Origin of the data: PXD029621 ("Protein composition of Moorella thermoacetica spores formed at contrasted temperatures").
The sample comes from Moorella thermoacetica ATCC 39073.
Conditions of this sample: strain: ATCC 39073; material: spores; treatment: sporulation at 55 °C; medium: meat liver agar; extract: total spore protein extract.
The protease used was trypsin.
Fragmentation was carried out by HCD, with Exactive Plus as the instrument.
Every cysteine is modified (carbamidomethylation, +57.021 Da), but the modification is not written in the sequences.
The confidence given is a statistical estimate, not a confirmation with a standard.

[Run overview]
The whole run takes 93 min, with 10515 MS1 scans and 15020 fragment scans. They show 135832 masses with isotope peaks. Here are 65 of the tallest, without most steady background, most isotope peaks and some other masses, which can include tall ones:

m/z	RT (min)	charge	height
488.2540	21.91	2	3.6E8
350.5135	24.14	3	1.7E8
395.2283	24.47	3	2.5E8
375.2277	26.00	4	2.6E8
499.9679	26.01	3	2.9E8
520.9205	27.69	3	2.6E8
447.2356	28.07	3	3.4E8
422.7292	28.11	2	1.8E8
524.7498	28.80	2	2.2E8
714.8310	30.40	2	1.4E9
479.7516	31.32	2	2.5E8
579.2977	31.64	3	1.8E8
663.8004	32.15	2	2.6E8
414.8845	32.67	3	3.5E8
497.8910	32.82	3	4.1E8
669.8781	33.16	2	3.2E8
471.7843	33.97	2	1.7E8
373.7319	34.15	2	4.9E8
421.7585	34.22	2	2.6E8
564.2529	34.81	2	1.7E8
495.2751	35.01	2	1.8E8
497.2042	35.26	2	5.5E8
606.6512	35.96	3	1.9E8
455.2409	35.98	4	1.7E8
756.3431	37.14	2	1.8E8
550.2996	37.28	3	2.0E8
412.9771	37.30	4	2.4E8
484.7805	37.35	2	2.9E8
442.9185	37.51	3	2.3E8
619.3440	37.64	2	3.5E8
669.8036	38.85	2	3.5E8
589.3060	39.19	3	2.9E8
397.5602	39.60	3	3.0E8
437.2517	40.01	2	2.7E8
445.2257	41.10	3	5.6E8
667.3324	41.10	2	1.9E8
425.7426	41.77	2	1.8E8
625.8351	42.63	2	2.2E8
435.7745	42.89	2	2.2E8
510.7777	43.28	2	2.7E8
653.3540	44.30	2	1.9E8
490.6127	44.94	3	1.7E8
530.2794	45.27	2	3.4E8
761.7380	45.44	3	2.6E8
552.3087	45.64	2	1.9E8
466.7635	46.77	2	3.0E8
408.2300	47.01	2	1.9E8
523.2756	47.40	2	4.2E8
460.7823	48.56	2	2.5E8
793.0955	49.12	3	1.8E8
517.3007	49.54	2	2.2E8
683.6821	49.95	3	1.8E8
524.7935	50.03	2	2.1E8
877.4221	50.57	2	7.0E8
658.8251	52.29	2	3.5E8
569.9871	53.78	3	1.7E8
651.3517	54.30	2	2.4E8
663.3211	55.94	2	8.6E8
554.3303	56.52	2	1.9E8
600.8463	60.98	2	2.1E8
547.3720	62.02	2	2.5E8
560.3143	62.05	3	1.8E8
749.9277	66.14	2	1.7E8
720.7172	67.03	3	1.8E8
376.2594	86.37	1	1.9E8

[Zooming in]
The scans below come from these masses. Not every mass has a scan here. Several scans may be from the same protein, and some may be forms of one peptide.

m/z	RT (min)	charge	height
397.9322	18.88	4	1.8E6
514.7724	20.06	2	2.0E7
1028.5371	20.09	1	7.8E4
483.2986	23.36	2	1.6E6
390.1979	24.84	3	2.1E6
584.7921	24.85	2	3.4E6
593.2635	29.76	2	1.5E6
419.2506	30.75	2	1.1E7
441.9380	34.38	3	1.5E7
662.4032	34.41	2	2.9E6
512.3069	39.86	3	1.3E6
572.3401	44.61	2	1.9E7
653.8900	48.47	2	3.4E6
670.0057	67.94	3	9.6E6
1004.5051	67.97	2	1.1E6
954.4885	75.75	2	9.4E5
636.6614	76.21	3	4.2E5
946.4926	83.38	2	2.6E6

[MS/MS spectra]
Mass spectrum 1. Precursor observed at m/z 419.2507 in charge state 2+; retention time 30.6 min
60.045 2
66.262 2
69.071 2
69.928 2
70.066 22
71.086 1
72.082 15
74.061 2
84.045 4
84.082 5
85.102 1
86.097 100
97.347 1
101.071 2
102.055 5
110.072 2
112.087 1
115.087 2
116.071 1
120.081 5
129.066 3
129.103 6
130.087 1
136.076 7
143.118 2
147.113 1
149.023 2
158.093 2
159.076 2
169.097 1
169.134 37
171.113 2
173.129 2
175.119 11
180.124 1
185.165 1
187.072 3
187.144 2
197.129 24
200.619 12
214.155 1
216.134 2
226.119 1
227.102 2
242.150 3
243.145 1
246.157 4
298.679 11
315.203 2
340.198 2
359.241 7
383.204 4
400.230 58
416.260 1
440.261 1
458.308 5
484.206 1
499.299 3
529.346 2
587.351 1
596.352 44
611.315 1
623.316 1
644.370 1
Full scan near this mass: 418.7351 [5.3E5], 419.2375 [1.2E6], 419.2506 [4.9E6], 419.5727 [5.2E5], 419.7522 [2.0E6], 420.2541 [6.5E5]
Identified fragments:
70.066  P immonium
72.082  V immonium
86.097  L/I immonium
101.071  a2
112.087  R-17 immonium
129.066  b2
143.118  int. GI-28
158.093  y1-17
169.097  int. PA
169.134  int. PV-28
171.113  int. GI
175.119  y1
197.129  int. PV
200.619  y4^2+
214.155  a3
226.119  int. PAG
242.150  b3
298.679  y6^2+
383.204  y4-17
400.230  y4
499.299  y5
596.352  y6
Match: AGIPVPAGR, very high

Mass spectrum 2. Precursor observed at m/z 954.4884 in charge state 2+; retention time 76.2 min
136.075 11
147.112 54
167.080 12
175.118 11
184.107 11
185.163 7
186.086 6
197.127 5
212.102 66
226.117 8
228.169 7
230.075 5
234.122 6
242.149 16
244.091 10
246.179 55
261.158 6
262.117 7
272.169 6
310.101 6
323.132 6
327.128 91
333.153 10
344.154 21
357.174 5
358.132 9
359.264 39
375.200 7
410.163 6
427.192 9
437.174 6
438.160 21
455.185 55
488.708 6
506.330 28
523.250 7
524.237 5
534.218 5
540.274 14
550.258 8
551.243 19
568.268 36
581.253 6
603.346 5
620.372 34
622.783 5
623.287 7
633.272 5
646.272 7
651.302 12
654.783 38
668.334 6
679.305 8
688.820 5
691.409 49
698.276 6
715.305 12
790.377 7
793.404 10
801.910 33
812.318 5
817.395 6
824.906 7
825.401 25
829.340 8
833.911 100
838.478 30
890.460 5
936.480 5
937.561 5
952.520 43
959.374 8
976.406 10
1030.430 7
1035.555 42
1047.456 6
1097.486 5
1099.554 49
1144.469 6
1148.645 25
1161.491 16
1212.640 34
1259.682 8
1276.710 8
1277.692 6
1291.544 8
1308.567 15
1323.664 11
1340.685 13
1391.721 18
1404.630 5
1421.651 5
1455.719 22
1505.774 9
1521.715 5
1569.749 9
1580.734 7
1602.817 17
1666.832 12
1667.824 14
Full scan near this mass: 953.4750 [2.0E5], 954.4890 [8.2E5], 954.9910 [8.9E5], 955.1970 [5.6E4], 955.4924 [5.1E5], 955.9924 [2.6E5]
Identified fragments:
147.112  y1
184.107  int. PN-28
186.086  int. AN
212.102  int. PN
228.169  y2-18
230.075  int. ND
234.122  int. NF-28
242.149  b3
244.091  int. DQ
246.179  y2
261.158  int. FL
262.117  int. NF
327.128  int. PND
333.153  int. NFA
357.174  int. DQL
358.132  int. NDQ
359.264  y3
375.200  int. NFL
455.185  int. PNDQ
506.330  y4
540.274  a6
550.258  b6-18
551.243  b6-17
568.268  b6
603.346  y5-17
620.372  y5
679.305  b7-17
691.409  y6
715.305  int. PNDQLM(ox)
801.910  y14-64^2+
824.906  y14-18^2+
825.401  y14-17^2+
833.911  y14^2+
838.478  y7
890.460  y15^2+
952.520  y8
1035.555  y9-64
1099.554  y9
1148.645  y10-64
1212.640  y10
1323.664  y11-17
1340.685  y11
1391.721  y12-64
1455.719  y12
1505.774  y13-64
1569.749  y13
1602.817  y14-64
Match: AGIPNDQLM(ox)NFANFLVK, very high

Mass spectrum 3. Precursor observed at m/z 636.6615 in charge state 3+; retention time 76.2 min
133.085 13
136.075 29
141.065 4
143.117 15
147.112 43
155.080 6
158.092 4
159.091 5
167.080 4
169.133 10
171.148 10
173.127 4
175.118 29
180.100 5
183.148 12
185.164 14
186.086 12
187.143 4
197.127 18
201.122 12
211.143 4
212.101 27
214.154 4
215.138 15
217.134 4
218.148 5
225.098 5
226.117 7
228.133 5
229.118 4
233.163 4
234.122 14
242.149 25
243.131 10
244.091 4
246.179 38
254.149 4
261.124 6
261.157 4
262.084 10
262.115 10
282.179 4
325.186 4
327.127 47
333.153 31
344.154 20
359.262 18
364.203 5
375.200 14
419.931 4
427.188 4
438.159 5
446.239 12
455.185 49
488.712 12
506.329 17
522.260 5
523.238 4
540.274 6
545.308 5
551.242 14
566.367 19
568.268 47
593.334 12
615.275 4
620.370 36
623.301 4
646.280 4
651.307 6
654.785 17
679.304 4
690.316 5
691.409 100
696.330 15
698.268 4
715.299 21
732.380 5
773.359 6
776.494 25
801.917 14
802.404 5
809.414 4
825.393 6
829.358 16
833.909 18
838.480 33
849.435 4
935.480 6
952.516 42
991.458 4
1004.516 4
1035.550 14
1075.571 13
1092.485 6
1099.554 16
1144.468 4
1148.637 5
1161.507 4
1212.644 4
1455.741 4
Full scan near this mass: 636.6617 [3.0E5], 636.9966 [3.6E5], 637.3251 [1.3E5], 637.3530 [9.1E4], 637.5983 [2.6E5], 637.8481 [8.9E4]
The same neutral mass as scan 2, in a different charge state and at about the same time. Shared peaks include that scan's y4, y5, y6, y7, y8, y9, y10 and y14^2+.
Identified fragments:
147.112  y1
214.154  a3
242.149  b3
246.179  y2
325.186  int. IPN
327.127  int. PND
333.153  int. NFA
359.262  y3
375.200  int. NFL
446.239  int. ANFL
455.185  int. PNDQ
506.329  y4
540.274  a6
551.242  b6-17
568.268  b6
620.370  y5
679.304  b7-17
691.409  y6
696.330  b7
715.299  int. PNDQLM(ox)
801.917  y14-64^2+
809.414  b8
825.393  y14-17^2+
833.909  y14^2+
838.480  y7
935.480  y8-17
952.516  y8
1035.550  y9-64
1099.554  y9
1148.637  y10-64
1212.644  y10
Match: AGIPNDQLM(ox)NFANFLVK, very high

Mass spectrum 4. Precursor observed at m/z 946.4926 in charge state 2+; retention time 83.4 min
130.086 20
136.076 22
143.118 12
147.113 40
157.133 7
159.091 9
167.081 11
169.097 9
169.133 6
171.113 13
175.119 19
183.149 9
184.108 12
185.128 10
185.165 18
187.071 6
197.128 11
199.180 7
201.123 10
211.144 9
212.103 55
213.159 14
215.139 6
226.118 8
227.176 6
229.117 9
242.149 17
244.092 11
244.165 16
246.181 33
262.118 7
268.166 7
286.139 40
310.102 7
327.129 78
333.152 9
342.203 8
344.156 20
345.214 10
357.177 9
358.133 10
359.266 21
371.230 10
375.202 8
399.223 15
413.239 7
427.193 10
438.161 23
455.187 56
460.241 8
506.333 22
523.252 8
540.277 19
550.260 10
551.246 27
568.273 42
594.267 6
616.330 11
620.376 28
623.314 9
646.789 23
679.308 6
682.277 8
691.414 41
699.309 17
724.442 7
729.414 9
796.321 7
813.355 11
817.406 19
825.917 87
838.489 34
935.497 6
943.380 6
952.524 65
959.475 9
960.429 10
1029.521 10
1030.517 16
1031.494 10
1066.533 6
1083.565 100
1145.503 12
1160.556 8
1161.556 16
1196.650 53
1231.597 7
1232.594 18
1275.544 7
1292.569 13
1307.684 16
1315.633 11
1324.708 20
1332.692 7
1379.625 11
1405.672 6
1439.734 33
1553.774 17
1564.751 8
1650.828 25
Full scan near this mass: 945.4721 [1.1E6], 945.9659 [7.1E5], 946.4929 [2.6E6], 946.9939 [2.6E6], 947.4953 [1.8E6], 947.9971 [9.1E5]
Against scan 2, this peptide measures about 15.99 Da lighter. The peaks in common include that scan's y1, y2, y3, y4, y5, y6, y7 and y8. Moved by the same mass: scan 2's y9 to 1083.565, y10 to 1196.650, y11 to 1324.708, y12 to 1439.734, y13 to 1553.774.
Identified fragments:
130.086  y1-17
143.118  int. GI-28
147.113  y1
171.113  int. GI
183.149  int. IP-28
184.108  int. PN-28
185.165  int. LV-28
211.144  int. IP
212.103  int. PN
213.159  int. LV
242.149  b3
244.092  int. DQ
246.181  y2
262.118  int. NF
268.166  int. GIP
327.129  int. PND
357.177  int. DQL
358.133  int. NDQ
359.266  y3
375.202  int. NFL
455.187  int. PNDQ
506.333  y4
540.277  a6
550.260  b6-18
551.246  b6-17
568.273  b6
620.376  y5
679.308  b7-17
691.414  y6
699.309  int. PNDQLM
817.406  y14-17^2+
825.917  y14^2+
838.489  y7
935.497  y8-17
952.524  y8
1066.533  y9-17
1083.565  y9
1196.650  y10
1307.684  y11-17
1324.708  y11
1439.734  y12
1553.774  y13
1650.828  y14
Match: AGIPNDQLMNFANFLVK, very high

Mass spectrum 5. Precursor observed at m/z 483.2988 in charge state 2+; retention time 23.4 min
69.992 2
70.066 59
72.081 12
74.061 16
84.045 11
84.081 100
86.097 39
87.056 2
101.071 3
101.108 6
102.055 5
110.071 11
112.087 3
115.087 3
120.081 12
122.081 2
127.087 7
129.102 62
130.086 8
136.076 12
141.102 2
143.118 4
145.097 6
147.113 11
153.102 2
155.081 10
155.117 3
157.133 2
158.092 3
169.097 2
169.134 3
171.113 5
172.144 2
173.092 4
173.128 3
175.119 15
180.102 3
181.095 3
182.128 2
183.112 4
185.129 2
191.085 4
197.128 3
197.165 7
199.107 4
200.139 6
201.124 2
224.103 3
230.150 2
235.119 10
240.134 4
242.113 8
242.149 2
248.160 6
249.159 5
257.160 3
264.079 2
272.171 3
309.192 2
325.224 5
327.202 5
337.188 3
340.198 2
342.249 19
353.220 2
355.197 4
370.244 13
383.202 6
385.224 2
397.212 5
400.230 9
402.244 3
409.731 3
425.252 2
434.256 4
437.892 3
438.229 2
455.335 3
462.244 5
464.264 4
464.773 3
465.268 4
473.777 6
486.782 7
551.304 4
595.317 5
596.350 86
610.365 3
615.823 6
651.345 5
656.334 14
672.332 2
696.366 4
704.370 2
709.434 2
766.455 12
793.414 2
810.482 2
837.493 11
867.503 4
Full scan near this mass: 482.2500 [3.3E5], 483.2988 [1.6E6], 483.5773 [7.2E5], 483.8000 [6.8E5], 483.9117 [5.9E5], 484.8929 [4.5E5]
Compared with scan 1, the neutral mass is about 128.10 Da heavier. Recurring here: that scan's y1, y4 and y6. Moved by the same mass: scan 1's b2 to 257.160 (b3 here), b3 to 370.244 (b4 here).
Identified fragments:
70.066  P immonium
72.081  V immonium
84.081  K-17 immonium
86.097  L/I immonium
101.108  a1
112.087  R-17 immonium
158.092  y1-17
172.144  a2
175.119  y1
182.128  b2-18
183.112  b2-17
200.139  b2
240.134  b3-17
242.149  int. AGI
257.160  b3
342.249  a4
353.220  b4-17
370.244  b4
383.202  y4-17
400.230  y4
596.350  y6
709.434  y7
766.455  y8
837.493  y9
Match: KAGIPVPAGR, very high

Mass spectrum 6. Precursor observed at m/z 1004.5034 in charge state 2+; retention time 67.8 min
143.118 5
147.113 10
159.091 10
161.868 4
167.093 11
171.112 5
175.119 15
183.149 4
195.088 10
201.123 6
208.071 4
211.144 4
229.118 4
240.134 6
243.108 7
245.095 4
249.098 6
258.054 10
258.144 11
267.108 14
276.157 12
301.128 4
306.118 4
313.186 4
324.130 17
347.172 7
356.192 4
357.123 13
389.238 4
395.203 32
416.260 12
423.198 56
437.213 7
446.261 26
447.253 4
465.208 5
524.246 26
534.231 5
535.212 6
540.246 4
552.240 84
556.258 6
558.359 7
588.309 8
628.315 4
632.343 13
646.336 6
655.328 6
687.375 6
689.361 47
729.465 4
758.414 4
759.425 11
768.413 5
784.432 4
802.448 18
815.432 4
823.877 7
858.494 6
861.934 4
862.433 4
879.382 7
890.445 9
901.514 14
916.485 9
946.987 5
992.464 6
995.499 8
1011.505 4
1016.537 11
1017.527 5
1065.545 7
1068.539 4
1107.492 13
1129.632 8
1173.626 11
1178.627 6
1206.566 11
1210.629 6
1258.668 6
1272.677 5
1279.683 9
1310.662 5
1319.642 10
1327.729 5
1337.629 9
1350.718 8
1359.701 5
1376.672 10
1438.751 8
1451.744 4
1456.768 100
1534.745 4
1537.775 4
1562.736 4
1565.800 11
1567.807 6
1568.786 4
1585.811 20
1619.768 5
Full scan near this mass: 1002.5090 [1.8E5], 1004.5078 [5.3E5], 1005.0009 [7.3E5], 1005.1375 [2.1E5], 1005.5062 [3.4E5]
Identified fragments:
143.118  int. LG-28
147.113  y1
159.091  W immonium
167.093  int. GH-28
171.112  int. LG
195.088  int. GH
201.123  a2
229.118  b2
249.098  int. HE-18
258.144  a3
267.108  int. HE
276.157  y2
301.128  int. GWG
306.118  int. GHE-18
324.130  int. GHE
389.238  y3
395.203  a4
423.198  b4
437.213  int. LGHE
446.261  y4
465.208  int. HEPT
524.246  a5
534.231  b5-18
552.240  b5
556.258  int. PTELD
632.343  y5
655.328  int. PTELDV
689.361  y6
784.432  y7-18
802.448  y7
861.934  y15^2+
862.433  y15^2+ isotope
879.382  b8
890.445  y16^2+
901.514  y8
946.987  y17^2+
992.464  b9
995.499  precursor-18^2+
1016.537  y9
1107.492  b10
1129.632  y10
1206.566  b11
1258.668  y11
1319.642  b12
1359.701  y12
1376.672  b13
1438.751  y13-18
1456.768  y13
1534.745  a14
1562.736  b14
1567.807  y14-18
1568.786  y14-17
1585.811  y14
1619.768  b15
Match: DLGHEPTELDVIGWGIEK, very high

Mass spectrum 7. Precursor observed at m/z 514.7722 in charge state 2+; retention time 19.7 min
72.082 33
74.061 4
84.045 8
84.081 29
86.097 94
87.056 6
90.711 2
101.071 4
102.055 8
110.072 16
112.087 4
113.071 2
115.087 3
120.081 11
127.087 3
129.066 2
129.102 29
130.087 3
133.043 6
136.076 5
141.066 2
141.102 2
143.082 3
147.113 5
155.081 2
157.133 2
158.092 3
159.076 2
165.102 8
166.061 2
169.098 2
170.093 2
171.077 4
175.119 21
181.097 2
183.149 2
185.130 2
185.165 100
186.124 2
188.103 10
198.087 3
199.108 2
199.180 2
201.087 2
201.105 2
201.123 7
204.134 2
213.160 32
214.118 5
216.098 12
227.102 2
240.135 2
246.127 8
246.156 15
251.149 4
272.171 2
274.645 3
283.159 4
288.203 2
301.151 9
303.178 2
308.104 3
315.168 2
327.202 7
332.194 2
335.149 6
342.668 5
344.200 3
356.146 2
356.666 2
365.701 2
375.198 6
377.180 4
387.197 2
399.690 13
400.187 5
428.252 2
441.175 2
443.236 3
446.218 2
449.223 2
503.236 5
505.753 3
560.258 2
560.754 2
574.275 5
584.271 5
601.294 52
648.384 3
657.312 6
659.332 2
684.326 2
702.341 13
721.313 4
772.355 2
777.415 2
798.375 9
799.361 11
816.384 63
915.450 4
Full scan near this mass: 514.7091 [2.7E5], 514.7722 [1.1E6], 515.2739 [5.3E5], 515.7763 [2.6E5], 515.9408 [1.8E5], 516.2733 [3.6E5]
Identified fragments:
72.082  V immonium
74.061  T immonium
84.045  E-18 immonium
86.097  L/I immonium
87.056  N immonium
102.055  E immonium
112.087  R-17 immonium
158.092  y1-17
175.119  y1
181.097  int. TP-18
185.165  a2
186.124  int. VN-28
188.103  int. NT-28
198.087  int. NT-18
199.108  int. TP
201.087  int. EA
213.160  b2
214.118  int. VN
216.098  int. NT
227.102  int. PE
246.156  y2
301.151  y5^2+
315.168  int. VNT
327.202  b3
342.668  y6-18^2+
356.146  int. PEE
375.198  y3
399.690  y7-18^2+
400.187  y7-17^2+
428.252  b4
449.223  y8-18^2+
584.271  y5-17
601.294  y5
684.326  y6-18
702.341  y6
798.375  y7-18
799.361  y7-17
816.384  y7
915.450  y8
Match: LVNTPEEAR, very high

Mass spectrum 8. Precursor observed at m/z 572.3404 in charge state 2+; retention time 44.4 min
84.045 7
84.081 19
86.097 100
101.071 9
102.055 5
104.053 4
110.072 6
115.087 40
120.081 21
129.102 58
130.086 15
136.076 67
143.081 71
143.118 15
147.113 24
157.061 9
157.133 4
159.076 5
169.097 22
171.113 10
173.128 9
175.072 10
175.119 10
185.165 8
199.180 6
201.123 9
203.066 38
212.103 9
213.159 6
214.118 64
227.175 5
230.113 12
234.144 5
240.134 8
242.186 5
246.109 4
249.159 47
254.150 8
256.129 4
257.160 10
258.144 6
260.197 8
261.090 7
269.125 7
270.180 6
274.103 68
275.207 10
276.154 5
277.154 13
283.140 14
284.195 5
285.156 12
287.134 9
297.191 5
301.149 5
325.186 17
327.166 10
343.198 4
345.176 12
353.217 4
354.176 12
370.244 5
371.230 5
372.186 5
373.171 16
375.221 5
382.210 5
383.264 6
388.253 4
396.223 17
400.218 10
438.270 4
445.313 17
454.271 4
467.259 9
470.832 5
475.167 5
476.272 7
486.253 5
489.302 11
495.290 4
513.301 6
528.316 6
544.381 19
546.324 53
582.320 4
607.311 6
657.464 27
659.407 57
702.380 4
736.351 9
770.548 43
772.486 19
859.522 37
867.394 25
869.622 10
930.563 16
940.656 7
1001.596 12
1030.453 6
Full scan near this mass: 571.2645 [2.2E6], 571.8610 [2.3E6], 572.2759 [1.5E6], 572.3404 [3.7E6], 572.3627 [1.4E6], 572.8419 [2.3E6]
Identified fragments:
84.045  Q-17 immonium
84.081  K-17 immonium
86.097  L/I immonium
101.071  Q immonium
115.087  a2
129.102  y1-18
130.086  y1-17
143.081  b2
147.113  y1
212.103  int. AAS-18
214.118  b3
230.113  int. AAS
242.186  y2-18
257.160  a4
260.197  y2
269.125  int. GTQ-18
284.195  int. ILG
285.156  b4
287.134  int. GTQ
301.149  int. AAAS
325.186  int. TQI-18
343.198  int. TQI
354.176  b5-18
370.244  y3-18
371.230  y3-17
372.186  b5
388.253  y3
400.218  int. LGTQ
467.259  b6-18
489.302  y4
528.316  y5-18
546.324  y5
659.407  y6
772.486  y7
859.522  y8
930.563  y9
1001.596  y10
Match: AAAASILGTQIK, very high
Another precursor seems to contribute: LYMEMTVEK, charge 2, m/z 572.28; its peaks: y2 276.154, b2 277.154, y3 375.221, y4 476.272, y5 607.311, y6 736.351, y7 867.394, y8 1030.453

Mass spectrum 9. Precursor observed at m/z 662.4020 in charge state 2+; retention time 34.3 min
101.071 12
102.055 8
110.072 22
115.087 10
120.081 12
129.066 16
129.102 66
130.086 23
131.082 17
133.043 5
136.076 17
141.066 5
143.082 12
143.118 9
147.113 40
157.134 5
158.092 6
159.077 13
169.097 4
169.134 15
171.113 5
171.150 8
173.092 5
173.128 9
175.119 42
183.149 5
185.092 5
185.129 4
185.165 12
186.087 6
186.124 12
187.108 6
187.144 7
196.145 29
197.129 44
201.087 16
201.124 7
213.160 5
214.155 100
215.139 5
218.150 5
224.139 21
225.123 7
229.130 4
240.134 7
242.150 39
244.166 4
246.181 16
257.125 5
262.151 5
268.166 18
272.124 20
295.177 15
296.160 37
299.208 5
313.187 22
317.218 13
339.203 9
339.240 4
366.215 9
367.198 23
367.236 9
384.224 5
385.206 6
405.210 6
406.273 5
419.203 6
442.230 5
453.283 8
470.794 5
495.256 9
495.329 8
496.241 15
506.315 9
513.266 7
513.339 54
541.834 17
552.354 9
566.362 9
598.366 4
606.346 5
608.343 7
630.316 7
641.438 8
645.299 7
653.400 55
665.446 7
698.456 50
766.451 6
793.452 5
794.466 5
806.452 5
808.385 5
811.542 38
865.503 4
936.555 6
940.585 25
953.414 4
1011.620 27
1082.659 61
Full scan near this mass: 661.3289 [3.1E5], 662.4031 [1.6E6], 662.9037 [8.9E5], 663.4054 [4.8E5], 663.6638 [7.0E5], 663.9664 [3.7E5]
Identified fragments:
101.071  a1
102.055  E immonium
115.087  int. AA-28
129.102  y1-18
130.086  y1-17
143.082  int. AA
143.118  int. LG-28
147.113  y1
157.134  int. IA-28
169.134  int. PV-28
171.113  int. LG
173.092  int. AE-28
185.129  int. IA
186.124  int. GK
197.129  int. PV
201.087  int. AE
214.155  a2
224.139  b2-18
225.123  b2-17
242.150  b2
246.181  y2
268.166  int. PVA
272.124  int. AAE
295.177  b3-18
296.160  b3-17
299.208  y3-18
313.187  b3
317.218  y3
366.215  b4-18
367.198  b4-17
367.236  int. PVAV
384.224  b4
385.206  int. IAAE
406.273  y8^2+
470.794  y9^2+
495.256  b5-18
496.241  b5-17
506.315  y10^2+
513.266  b5
513.339  y5
541.834  y11^2+
608.343  b6-18
641.438  y6
653.400  precursor-18^2+
698.456  y7
793.452  b8-18
811.542  y8
940.585  y9
1011.620  y10
1082.659  y11
Match: QIAAELGKPVAVK, very high

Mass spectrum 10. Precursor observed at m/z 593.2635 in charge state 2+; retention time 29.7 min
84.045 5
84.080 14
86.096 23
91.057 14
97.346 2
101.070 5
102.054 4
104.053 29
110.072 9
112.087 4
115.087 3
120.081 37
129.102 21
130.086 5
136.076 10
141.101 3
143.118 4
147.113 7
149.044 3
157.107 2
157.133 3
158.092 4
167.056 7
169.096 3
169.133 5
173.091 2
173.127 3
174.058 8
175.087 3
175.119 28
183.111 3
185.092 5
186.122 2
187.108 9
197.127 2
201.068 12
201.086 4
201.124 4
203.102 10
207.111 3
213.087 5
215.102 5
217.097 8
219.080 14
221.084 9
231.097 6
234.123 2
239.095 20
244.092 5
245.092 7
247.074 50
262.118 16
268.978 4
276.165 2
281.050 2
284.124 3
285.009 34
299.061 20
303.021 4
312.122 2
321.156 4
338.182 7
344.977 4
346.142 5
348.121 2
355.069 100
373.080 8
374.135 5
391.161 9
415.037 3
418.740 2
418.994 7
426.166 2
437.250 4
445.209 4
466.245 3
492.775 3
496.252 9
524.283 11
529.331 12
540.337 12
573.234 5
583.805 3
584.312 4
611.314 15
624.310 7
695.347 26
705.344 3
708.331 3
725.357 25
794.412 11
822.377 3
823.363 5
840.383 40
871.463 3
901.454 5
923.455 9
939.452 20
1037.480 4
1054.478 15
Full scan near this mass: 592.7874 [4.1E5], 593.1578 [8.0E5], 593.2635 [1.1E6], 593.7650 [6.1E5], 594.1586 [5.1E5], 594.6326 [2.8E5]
Identified fragments:
104.053  M immonium
112.087  R-17 immonium
136.076  Y immonium
157.107  y1-18
158.092  y1-17
175.119  y1
219.080  a2
247.074  b2
321.156  y2-17
338.182  y2
346.142  b3
437.250  y3
524.283  y4
611.314  y5
708.331  y6-17
725.357  y6
822.377  y7-18
823.363  y7-17
840.383  y7
939.452  y8
1054.478  y9
Match: MDVDNSSVYR, very high

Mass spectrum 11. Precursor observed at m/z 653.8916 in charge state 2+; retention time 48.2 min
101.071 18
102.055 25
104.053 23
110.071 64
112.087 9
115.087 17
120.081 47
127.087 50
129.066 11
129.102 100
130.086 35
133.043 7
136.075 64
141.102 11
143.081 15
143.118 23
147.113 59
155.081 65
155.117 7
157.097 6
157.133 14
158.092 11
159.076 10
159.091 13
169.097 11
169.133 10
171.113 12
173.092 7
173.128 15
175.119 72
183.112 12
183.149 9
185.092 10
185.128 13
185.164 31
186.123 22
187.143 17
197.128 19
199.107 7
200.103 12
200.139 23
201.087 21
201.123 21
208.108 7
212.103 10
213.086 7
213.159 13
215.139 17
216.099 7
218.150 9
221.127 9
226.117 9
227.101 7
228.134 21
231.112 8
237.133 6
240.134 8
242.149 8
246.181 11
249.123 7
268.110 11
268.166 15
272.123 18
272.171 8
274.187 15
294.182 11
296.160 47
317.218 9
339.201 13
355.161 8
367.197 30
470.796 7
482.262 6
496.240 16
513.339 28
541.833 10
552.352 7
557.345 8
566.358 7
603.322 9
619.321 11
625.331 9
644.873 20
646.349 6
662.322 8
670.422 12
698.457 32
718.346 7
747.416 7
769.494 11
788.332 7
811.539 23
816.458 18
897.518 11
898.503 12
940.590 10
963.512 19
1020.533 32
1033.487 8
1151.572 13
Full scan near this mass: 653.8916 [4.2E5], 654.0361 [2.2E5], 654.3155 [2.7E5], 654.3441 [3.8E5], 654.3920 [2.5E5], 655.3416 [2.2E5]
Relative to scan 9, this peptide measures about 17.02 Da lighter. The peaks in common include scan 9's y2, y3, y5, y7, y8, y9, y9^2+ and y11^2+. Shifted by that mass: scan 9's b3 to 296.160, b4 to 367.197, b5 to 496.240.
Identified fragments:
101.071  Q immonium
102.055  E immonium
129.102  y1-18
130.086  y1-17
147.113  y1
197.128  a2
246.181  y2
268.166  a3
272.123  int. AAE
296.160  b3
317.218  y3
339.201  a4
367.197  b4
470.796  y9^2+
496.240  b5
513.339  y5
541.833  y11^2+
698.457  y7
811.539  y8
940.590  y9
Match: (pyro)-QIAAELGKPVAVK, very high

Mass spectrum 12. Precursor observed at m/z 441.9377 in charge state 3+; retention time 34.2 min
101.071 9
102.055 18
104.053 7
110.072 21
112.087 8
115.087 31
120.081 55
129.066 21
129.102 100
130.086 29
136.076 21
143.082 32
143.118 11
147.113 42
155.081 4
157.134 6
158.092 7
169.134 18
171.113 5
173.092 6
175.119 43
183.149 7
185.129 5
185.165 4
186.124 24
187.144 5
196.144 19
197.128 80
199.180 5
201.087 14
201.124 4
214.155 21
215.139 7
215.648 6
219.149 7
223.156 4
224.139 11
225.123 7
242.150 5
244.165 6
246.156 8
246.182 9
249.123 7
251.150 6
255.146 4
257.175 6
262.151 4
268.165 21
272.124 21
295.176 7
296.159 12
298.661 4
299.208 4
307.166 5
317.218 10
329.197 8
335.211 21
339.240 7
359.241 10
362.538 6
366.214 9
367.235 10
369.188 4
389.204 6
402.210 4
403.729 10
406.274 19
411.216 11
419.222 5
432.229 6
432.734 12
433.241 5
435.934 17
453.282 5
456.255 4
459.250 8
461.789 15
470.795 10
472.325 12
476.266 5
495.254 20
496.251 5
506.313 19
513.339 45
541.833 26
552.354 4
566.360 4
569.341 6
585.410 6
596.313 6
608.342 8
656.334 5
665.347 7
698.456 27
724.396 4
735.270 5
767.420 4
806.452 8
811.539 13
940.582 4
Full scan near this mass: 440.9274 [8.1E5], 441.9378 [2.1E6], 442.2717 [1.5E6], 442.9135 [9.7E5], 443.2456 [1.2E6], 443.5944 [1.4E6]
Same neutral mass as scan 9, at another charge and at about the same time. Recurring here: scan 9's y5, y7, y8, y8^2+, y9, y9^2+, y10^2+ and y11^2+.
Identified fragments:
101.071  a1
102.055  E immonium
129.102  y1-18
130.086  y1-17
147.113  y1
214.155  a2
224.139  b2-18
225.123  b2-17
242.150  b2
246.182  y2
257.175  y5^2+
268.165  int. PVA
272.124  int. AAE
295.176  b3-18
296.159  b3-17
299.208  y3-18
317.218  y3
366.214  b4-18
367.235  int. PVAV
406.274  y8^2+
435.934  precursor-18^3+
461.789  y9-18^2+
470.795  y9^2+
495.254  b5-18
506.313  y10^2+
513.339  y5
541.833  y11^2+
608.342  b6-18
698.456  y7
811.539  y8
940.582  y9
Match: QIAAELGKPVAVK, very high

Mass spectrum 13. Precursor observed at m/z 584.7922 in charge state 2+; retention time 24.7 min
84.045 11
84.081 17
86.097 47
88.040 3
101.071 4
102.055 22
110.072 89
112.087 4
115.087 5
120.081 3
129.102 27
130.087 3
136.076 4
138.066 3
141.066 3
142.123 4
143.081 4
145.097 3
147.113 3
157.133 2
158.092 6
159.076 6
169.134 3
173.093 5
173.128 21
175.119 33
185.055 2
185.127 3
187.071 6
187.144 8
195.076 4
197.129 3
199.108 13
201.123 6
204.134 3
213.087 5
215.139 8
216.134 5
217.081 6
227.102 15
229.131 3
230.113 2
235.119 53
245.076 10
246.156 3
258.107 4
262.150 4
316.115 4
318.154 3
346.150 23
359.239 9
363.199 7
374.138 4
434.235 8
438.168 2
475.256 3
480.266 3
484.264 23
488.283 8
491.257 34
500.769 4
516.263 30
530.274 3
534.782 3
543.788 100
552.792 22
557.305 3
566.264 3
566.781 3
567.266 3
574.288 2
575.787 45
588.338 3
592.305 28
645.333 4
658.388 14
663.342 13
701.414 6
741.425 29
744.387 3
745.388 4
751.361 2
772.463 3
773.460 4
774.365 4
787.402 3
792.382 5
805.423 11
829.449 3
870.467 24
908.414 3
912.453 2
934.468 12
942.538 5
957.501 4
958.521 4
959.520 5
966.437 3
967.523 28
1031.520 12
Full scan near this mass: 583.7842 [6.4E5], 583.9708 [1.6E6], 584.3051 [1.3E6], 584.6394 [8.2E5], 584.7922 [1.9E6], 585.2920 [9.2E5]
Identified fragments:
84.045  E-18 immonium
86.097  L/I immonium
102.055  E immonium
110.072  H immonium
112.087  R-17 immonium
158.092  y1-17
175.119  y1
229.131  y2-17
235.119  b2
246.156  y2
346.150  b3-18
359.239  y3
374.138  int. PEM(ox)
484.264  y9-64^2+
488.283  y4
516.263  y9^2+
552.792  precursor-64^2+
575.787  precursor-18^2+
658.388  y6
741.425  y7-64
805.423  y7
870.467  y8-64
934.468  y8
967.523  y9-64
1031.520  y9
Match: HPEM(ox)GIEIAR, very high
Another precursor seems to contribute: LTSKGTIAADEATGATSR, charge 3, m/z 583.97; its peaks: b2 215.139, y2 262.150, y3 363.199, y4 434.235, y5 491.257, b6 588.338, y6 592.305, y7 663.342, y8 792.382, b10 958.521

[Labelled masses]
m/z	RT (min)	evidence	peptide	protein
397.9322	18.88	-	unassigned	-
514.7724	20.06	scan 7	LVNTPEEAR	Succinyl-CoA synthetase (ADP-forming) beta subunit (Q2RLF8)
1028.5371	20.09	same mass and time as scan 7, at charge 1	LVNTPEEAR	Succinyl-CoA synthetase (ADP-forming) beta subunit (Q2RLF8)
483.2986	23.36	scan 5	KAGIPVPAGR	Succinyl-CoA synthetase (ADP-forming) beta subunit (Q2RLF8)
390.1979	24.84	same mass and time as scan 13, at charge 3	HPEM(ox)GIEIAR	Succinyl-CoA synthetase (ADP-forming) beta subunit (Q2RLF8)
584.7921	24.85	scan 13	HPEM(ox)GIEIAR	Succinyl-CoA synthetase (ADP-forming) beta subunit (Q2RLF8)
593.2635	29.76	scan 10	MDVDNSSVYR	Succinyl-CoA synthetase (ADP-forming) beta subunit (Q2RLF8)
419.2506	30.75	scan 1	AGIPVPAGR	Succinyl-CoA synthetase (ADP-forming) beta subunit (Q2RLF8)
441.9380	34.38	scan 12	QIAAELGKPVAVK	Succinyl-CoA synthetase (ADP-forming) beta subunit (Q2RLF8)
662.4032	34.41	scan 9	QIAAELGKPVAVK	Succinyl-CoA synthetase (ADP-forming) beta subunit (Q2RLF8)
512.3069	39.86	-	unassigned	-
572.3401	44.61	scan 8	AAAASILGTQIK	Succinyl-CoA synthetase (ADP-forming) beta subunit (Q2RLF8)
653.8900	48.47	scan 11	(pyro)-QIAAELGKPVAVK	Succinyl-CoA synthetase (ADP-forming) beta subunit (Q2RLF8)
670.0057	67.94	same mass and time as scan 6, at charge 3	DLGHEPTELDVIGWGIEK	Succinyl-CoA synthetase (ADP-forming) beta subunit (Q2RLF8)
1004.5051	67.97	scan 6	DLGHEPTELDVIGWGIEK	Succinyl-CoA synthetase (ADP-forming) beta subunit (Q2RLF8)
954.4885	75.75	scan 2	AGIPNDQLM(ox)NFANFLVK	Succinyl-CoA synthetase (ADP-forming) beta subunit (Q2RLF8)
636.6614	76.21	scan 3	AGIPNDQLM(ox)NFANFLVK	Succinyl-CoA synthetase (ADP-forming) beta subunit (Q2RLF8)
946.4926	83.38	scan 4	AGIPNDQLMNFANFLVK	Succinyl-CoA synthetase (ADP-forming) beta subunit (Q2RLF8)

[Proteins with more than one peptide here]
- Scans 1, 2, 3, 4, 5, 6, 7, 8, 9, 10, 11, 12 and 13: 9 peptides of Succinyl-CoA synthetase (ADP-forming) beta subunit (Moth_0397, Q2RLF8). These scans cover residues 15-24, 34-46, 62-82, 159-175 and 208-245 of its 417 residues.